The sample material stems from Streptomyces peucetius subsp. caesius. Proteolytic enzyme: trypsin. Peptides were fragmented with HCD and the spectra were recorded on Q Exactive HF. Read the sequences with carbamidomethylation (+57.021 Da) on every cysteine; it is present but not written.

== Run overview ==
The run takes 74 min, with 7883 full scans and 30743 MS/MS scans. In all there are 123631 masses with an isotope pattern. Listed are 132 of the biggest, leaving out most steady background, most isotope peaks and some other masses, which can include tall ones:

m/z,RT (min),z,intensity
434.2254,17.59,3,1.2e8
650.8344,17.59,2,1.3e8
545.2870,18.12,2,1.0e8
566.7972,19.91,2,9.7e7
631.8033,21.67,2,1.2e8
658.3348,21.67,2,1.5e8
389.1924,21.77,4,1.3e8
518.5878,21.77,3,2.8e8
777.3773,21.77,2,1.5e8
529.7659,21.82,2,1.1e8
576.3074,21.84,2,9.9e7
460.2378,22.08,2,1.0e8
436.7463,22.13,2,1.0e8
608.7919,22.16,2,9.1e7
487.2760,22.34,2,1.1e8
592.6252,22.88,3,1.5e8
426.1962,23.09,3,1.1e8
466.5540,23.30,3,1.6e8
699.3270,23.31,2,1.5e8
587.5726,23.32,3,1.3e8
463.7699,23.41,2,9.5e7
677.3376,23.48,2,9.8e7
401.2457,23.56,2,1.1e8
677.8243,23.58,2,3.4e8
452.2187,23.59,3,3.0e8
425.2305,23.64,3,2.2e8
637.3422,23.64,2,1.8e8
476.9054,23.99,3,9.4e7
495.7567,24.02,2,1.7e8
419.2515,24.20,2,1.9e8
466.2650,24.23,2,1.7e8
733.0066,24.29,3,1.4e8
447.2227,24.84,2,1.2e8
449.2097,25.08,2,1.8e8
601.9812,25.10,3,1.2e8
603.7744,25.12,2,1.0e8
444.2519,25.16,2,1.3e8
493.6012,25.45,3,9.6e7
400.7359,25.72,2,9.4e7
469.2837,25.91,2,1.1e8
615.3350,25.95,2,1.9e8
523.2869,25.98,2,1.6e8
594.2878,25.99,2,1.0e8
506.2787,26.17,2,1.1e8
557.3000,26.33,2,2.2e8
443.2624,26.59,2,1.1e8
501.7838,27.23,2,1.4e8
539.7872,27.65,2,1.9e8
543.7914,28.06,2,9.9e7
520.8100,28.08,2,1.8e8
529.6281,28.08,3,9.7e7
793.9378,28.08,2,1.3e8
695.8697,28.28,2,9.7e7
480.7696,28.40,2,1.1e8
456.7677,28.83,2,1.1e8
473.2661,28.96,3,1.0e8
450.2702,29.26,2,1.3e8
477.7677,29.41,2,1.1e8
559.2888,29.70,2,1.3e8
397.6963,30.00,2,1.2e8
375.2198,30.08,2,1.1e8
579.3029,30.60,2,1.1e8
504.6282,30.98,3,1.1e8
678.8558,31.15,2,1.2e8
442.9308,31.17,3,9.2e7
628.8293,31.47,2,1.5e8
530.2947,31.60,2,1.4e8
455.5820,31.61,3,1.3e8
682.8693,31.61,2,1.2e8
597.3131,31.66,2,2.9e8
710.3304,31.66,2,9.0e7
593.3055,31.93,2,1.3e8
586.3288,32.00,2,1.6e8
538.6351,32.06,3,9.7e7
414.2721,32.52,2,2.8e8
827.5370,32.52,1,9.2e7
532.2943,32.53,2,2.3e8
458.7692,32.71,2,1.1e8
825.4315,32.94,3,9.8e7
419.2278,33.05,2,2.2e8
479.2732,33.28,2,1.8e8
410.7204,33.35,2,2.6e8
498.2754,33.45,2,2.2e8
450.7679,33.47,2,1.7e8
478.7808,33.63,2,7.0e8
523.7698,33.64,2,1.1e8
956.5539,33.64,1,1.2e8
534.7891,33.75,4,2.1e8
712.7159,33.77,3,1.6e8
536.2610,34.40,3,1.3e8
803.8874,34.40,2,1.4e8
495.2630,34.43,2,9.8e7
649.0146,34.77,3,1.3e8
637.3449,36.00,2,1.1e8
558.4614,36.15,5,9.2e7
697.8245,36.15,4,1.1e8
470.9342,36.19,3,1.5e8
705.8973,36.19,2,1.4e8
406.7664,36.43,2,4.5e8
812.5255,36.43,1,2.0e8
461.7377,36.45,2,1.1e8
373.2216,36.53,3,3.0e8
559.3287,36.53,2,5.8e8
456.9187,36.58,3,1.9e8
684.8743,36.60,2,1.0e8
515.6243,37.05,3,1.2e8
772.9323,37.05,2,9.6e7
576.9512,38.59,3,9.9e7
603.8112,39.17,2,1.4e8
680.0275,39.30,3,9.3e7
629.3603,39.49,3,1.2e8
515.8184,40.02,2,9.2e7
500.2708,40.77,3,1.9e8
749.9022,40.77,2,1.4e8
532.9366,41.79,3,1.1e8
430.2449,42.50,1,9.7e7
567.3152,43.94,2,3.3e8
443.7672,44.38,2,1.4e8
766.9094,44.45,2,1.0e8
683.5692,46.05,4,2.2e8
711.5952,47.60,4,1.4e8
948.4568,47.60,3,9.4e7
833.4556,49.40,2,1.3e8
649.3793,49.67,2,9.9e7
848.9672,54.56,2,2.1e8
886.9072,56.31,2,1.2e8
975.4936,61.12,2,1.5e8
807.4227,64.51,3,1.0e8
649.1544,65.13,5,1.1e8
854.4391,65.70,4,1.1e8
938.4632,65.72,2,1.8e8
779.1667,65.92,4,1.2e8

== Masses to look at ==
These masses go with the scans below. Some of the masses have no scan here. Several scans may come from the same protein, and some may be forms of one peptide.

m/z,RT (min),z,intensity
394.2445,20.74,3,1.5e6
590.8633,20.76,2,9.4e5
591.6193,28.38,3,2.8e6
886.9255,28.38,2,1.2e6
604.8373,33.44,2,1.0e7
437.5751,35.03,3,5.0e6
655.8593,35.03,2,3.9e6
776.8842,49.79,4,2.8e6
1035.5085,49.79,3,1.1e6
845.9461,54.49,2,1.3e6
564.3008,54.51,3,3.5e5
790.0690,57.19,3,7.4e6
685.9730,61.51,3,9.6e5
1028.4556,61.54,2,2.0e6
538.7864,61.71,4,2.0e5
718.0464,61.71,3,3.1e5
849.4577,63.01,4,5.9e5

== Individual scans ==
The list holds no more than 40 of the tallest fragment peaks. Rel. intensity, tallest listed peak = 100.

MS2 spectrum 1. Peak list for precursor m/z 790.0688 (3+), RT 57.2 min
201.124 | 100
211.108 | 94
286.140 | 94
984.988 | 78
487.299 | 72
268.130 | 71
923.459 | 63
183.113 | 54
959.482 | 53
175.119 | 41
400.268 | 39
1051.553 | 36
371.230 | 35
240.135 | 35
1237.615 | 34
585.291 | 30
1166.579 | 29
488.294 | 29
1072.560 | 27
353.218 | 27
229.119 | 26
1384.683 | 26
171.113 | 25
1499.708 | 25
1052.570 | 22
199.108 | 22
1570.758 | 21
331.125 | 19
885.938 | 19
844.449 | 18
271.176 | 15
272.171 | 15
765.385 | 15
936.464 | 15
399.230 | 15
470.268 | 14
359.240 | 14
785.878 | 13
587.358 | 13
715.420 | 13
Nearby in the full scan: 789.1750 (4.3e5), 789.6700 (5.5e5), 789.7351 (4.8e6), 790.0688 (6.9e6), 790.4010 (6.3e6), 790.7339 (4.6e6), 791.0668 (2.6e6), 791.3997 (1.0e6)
Candidates:
* EVGLPTSLADFADKGTYDAQLR at M+1 (confidence 99%)
Assignments:
175.119 y1
487.299 y4
765.385 y6
923.459 y8
1051.553 y9
1166.579 y10
1237.615 y11
1384.683 y12
1499.708 y13
1570.758 y14
785.878 y14^2
885.938 y16^2
936.464 y17^2
984.988 y18^2
229.119 b2
286.140 b3
271.176 y2-NH3
470.268 y4-NH3
211.108 b2-H2O
268.130 b3-H2O
201.124 a2
171.113 GL internal
199.108 PT internal
585.291 PTSLAD internal

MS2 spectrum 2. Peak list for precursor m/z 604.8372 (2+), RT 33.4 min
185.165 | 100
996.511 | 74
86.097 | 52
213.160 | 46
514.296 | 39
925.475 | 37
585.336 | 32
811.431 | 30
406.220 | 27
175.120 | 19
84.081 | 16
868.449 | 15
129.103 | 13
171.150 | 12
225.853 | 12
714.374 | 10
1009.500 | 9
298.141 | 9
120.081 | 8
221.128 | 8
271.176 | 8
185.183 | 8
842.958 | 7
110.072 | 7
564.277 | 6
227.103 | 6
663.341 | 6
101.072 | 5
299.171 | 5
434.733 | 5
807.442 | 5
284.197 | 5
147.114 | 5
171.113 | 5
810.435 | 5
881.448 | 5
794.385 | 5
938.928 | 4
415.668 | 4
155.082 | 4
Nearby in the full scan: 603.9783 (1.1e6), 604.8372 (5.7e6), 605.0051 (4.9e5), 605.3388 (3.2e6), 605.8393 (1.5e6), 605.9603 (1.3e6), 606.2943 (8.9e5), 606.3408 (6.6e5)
Candidates:
* LVAGGPEAPLER (confidence 99%)
Assignments:
175.120 y1
514.296 y4
585.336 y5
714.374 y6
811.431 y7
406.220 y7^2
868.449 y8
434.733 y8^2
925.475 y9
996.511 y10
213.160 b2
284.197 b3
185.165 a2
155.082 GP internal
171.113 VA internal
227.103 PE internal
298.141 PEA internal
86.097 imm L/I

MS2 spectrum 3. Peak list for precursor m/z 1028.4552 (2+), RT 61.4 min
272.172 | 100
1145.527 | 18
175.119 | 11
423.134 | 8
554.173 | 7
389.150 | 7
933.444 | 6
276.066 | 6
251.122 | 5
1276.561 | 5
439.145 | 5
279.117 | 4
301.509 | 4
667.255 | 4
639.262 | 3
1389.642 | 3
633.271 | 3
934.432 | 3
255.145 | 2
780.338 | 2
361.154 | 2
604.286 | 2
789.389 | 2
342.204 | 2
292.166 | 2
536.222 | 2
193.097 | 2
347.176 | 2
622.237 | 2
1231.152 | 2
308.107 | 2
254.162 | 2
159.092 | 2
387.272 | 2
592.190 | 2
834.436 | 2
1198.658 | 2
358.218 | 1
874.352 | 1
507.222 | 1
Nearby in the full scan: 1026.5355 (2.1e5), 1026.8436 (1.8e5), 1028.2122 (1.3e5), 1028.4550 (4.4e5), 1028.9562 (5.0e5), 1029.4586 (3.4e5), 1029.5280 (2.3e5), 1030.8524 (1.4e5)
Candidates:
* MFCDILMPDGSPSFADPR (confidence 99%)
Source protein: Glutamine synthetase family protein (OGH68_09860, A0ABY6I7N5)
Assignments:
175.119 y1
272.172 y2
789.389 y7
933.444 y9
1145.527 y11
1276.561 y12
1389.642 y13
279.117 b2
439.145 b3
554.173 b4
667.255 b5
780.338 b6
254.162 y2-H2O
255.145 y2-NH3
251.122 a2
639.262 a5
276.066 CD internal
308.107 FC internal
342.204 DIL internal
358.218 ILM internal
389.150 CDI internal
423.134 FCD internal

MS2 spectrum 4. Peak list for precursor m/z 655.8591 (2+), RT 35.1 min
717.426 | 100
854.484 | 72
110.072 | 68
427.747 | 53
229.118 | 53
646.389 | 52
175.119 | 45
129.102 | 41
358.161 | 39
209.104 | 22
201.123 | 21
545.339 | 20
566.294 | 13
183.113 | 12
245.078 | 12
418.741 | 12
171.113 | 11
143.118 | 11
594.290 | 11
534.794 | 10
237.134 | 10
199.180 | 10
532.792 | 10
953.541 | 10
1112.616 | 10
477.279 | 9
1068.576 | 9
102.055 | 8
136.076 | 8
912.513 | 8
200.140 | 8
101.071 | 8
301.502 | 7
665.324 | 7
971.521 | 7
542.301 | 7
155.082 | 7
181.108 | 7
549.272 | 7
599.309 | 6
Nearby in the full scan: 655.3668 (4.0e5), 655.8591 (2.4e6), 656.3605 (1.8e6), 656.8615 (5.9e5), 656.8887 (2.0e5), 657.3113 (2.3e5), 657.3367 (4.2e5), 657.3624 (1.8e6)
Candidates:
* LDEVHATGSLLR (confidence 99%)
Assignments:
175.119 y1
545.339 y5
646.389 y6
717.426 y7
854.484 y8
427.747 y8^2
477.279 y9^2
599.309 y11^2
229.118 b2
358.161 b3
594.290 b5
665.324 b6
418.741 y8-H2O^2
532.792 y10-H2O^2
201.123 a2
566.294 a5
181.108 HA-CO internal
209.104 HA internal
237.134 VH internal
245.078 DE internal
102.055 imm E
110.072 imm H

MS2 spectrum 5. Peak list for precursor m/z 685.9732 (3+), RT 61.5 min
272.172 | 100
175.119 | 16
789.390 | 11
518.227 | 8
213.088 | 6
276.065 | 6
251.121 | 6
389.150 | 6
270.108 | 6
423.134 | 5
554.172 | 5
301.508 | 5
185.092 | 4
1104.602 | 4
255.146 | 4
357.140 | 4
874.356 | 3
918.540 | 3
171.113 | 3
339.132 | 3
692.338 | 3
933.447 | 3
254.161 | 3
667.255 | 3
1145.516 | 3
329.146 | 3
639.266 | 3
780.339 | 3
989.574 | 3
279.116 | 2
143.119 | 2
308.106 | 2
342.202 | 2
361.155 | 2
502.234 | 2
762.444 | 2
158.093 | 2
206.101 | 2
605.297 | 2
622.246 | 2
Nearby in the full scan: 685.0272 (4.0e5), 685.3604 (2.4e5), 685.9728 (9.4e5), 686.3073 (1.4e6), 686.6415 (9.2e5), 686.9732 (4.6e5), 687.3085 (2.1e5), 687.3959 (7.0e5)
The same neutral mass as scan 3, at another charge and at about the same time. Shared peaks include scan 3's b4, b5, b6, y1, y2, y7, y9 and y11.
Candidates:
* MFCDILMPDGSPSFADPR (confidence 99%)
Source protein: Glutamine synthetase family protein (OGH68_09860, A0ABY6I7N5)
Assignments:
175.119 y1
272.172 y2
605.297 y5
692.338 y6
789.390 y7
933.447 y9
1145.516 y11
279.116 b2
554.172 b4
667.255 b5
780.339 b6
158.093 y1-NH3
254.161 y2-H2O
255.146 y2-NH3
251.121 a2
639.266 a5
185.092 SP internal
213.088 PD internal
270.108 PDG internal
276.065 CD internal
308.106 FC internal
329.146 GSPS internal
342.202 DIL internal
357.140 PDGS internal
389.150 CDI internal
423.134 FCD internal
502.234 CDIL internal
518.227 PSFAD internal

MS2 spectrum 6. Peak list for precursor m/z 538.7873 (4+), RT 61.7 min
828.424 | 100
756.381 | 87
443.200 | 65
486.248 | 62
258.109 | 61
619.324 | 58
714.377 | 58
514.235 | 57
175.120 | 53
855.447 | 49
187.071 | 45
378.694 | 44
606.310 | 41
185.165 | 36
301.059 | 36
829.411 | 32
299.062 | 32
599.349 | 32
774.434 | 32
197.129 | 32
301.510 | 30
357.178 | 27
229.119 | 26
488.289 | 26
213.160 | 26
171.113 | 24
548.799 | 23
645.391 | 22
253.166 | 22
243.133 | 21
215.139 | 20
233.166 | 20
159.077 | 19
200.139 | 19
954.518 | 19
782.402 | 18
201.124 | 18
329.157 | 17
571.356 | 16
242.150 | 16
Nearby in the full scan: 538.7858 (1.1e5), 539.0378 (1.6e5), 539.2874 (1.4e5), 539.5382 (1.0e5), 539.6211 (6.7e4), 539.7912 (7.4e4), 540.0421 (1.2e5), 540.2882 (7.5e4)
Candidates:
* LRESIDNIDAAVVHMLAER (confidence 99%)
Source protein: Chorismate mutase (OGH68_08725, A0ABY6I6F8)
Assignments:
175.120 y1
488.289 y4
619.324 y5
756.381 y6
378.694 y6^2
855.447 y7
954.518 y8
548.799 y10^2
606.310 y11^2
599.349 b5
714.377 b6
828.424 b7
253.166 b2-NH3
571.356 a5
159.077 DA-CO internal
171.113 AV internal
187.071 DA internal
201.124 SI internal
229.119 ID internal
242.150 AAV internal
258.109 DAA internal
357.178 DAAV internal

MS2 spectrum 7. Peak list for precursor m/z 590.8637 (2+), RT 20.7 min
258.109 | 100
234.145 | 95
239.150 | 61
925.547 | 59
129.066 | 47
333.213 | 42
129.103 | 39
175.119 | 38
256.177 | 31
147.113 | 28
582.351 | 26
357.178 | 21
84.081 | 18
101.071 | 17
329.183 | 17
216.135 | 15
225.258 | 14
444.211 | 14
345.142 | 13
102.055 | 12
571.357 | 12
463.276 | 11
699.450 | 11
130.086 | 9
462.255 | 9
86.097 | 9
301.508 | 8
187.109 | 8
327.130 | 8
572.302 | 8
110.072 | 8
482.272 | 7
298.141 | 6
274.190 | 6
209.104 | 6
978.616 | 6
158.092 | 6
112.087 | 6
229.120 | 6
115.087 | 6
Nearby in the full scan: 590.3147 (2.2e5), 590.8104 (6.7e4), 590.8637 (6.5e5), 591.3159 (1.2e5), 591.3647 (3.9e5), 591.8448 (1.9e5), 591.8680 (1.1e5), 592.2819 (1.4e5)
Candidates:
* VRPEKPLSVR (confidence 99%)
Assignments:
175.119 y1
274.190 y2
571.357 y5
699.450 y6
925.547 y8
463.276 y8^2
256.177 b2
482.272 b4
158.092 y1-NH3
239.150 b2-NH3
582.351 precursor-NH3^2
84.081 imm K-NH3
86.097 imm L/I
102.055 imm E
112.087 imm R-NH3

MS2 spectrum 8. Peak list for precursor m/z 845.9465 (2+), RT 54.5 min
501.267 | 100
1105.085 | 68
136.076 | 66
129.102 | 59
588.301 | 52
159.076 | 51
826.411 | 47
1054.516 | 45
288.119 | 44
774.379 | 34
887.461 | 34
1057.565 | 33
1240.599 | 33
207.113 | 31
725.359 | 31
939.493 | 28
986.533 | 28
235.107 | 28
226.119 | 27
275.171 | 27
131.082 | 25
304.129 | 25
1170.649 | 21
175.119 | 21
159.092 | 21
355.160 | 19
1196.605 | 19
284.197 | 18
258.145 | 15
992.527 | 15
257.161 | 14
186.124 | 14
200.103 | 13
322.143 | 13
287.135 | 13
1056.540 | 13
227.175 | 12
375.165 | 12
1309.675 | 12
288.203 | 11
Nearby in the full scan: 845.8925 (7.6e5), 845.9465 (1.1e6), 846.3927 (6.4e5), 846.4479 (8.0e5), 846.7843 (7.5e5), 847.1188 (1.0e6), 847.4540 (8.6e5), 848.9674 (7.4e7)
Candidates:
* YASAQLAVLWSPEQK (confidence 99%)
Assignments:
275.171 y2
501.267 y4
588.301 y5
774.379 y6
887.461 y7
986.533 y8
1057.565 y9
1170.649 y10
235.107 b2
322.143 b3
129.102 y1-H2O
257.161 y2-H2O
258.145 y2-NH3
304.129 b3-H2O
375.165 b4-H2O
207.113 a2
131.082 AS-CO internal
159.076 AS internal
200.103 AQ internal
284.197 LAV internal
287.135 SAQ internal
355.160 PEQ internal
136.076 imm Y
159.092 imm W

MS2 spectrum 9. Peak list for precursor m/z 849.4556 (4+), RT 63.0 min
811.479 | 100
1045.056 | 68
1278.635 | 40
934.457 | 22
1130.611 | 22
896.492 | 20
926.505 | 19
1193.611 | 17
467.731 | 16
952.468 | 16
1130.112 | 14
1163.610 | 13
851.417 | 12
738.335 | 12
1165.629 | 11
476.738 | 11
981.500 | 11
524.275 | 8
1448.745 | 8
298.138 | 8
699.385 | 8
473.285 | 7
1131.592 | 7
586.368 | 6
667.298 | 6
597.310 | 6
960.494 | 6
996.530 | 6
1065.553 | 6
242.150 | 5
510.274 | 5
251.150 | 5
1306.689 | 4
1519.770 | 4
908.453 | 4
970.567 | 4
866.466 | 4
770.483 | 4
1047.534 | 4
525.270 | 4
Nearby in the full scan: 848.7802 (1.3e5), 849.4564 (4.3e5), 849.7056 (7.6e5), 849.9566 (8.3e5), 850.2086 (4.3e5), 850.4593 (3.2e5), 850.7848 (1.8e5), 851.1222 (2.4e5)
Candidates:
* LHCQQALTLAGLPAEPAVRDVLDDPQLGGLAR (confidence 90%)
Assignments:
473.285 y5
586.368 y6
811.479 y8
926.505 y9
896.492 y17^2
996.530 y19^2
1045.056 y20^2
1130.112 y22^2
1165.629 y23^2
251.150 b2
667.298 b5
738.335 b6
851.417 b7
952.468 b8
476.738 b8^2
1065.553 b9
1193.611 b11
597.310 b11^2
1306.689 b12
934.457 b8-H2O
467.731 b8-H2O^2
1047.534 b9-H2O
524.275 b9-H2O^2
242.150 QL internal
298.138 PAE internal
1130.611 y22^2+i

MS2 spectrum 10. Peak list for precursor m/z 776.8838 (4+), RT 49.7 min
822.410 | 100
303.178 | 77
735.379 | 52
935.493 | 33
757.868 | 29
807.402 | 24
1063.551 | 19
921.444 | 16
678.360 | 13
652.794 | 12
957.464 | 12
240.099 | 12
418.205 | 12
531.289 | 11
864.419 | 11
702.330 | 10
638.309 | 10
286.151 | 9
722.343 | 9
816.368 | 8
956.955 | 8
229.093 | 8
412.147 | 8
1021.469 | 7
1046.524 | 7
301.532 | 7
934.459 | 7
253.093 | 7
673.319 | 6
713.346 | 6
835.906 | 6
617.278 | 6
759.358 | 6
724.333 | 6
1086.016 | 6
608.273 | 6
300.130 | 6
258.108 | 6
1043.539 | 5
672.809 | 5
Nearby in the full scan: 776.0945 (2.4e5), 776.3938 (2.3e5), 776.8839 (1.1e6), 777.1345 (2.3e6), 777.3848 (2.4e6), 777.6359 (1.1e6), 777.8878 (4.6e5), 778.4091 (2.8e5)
Candidates:
* LPHDGSIVDEHGSVAVGGNAEQISGFLDQR (confidence 99%)
Assignments:
303.178 y2
418.205 y3
531.289 y4
678.360 y5
735.379 y6
822.410 y7
935.493 y8
1063.551 y9
1086.016 y21^2
934.459 b9
672.809 b13^2
722.343 b14^2
757.868 b15^2
807.402 b16^2
835.906 b17^2
864.419 b18^2
921.444 b19^2
956.955 b20^2
638.309 b20^3
1021.469 b21^2
286.151 y2-NH3
1046.524 y9-NH3
713.346 b14-H2O^2
229.093 GGN internal
240.099 EQ-H2O internal
253.093 HD internal
258.108 EQ internal
300.130 GGNA internal
957.464 b20^2+i

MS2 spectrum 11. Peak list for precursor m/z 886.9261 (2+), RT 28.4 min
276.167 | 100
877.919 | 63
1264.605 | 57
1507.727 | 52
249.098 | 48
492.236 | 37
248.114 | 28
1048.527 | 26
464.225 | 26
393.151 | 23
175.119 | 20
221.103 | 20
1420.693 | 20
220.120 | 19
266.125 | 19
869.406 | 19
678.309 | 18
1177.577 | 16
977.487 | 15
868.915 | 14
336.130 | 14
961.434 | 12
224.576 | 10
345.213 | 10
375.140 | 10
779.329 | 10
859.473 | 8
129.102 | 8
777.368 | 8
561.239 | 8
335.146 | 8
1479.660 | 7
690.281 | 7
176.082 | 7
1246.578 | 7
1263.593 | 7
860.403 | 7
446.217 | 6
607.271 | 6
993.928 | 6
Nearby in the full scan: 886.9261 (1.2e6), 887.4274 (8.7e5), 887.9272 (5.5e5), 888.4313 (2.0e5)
Candidates:
* QHSGVSEAVTVADTDTR (confidence 99%)
Assignments:
175.119 y1
276.167 y2
492.236 y4
607.271 y5
678.309 y6
777.368 y7
977.487 y9
1048.527 y10
1177.577 y11
1264.605 y12
1420.693 y14
1507.727 y15
266.125 b2
860.403 y8-H2O
1246.578 y12-H2O
248.114 b2-H2O
249.098 b2-NH3
335.146 b3-H2O
336.130 b3-NH3
393.151 b4-NH3
779.329 b8-NH3
1263.593 b13-H2O
1479.660 b15-H2O
877.919 precursor-H2O^2

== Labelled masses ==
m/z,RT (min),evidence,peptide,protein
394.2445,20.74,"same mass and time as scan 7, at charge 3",VRPEKPLSVR,-
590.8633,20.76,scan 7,VRPEKPLSVR,-
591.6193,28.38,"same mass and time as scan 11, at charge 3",QHSGVSEAVTVADTDTR,-
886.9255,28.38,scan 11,QHSGVSEAVTVADTDTR,-
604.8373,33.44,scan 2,LVAGGPEAPLER,-
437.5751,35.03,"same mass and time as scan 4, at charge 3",LDEVHATGSLLR,-
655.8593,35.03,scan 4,LDEVHATGSLLR,-
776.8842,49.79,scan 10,LPHDGSIVDEHGSVAVGGNAEQISGFLDQR,-
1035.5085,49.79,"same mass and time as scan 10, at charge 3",LPHDGSIVDEHGSVAVGGNAEQISGFLDQR,-
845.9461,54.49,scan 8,YASAQLAVLWSPEQK,-
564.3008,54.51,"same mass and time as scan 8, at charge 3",YASAQLAVLWSPEQK,-
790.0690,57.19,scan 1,EVGLPTSLADFADKGTYDAQLR at M+1,-
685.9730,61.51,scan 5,MFCDILMPDGSPSFADPR,Glutamine synthetase family protein (A0ABY6I7N5)
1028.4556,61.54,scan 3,MFCDILMPDGSPSFADPR,Glutamine synthetase family protein (A0ABY6I7N5)
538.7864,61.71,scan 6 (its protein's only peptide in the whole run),LRESIDNIDAAVVHMLAER,Chorismate mutase (A0ABY6I6F8) (rests on one peptide)
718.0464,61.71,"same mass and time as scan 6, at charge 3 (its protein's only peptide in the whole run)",LRESIDNIDAAVVHMLAER,Chorismate mutase (A0ABY6I6F8) (rests on one peptide)
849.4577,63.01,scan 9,LHCQQALTLAGLPAEPAVRDVLDDPQLGGLAR,-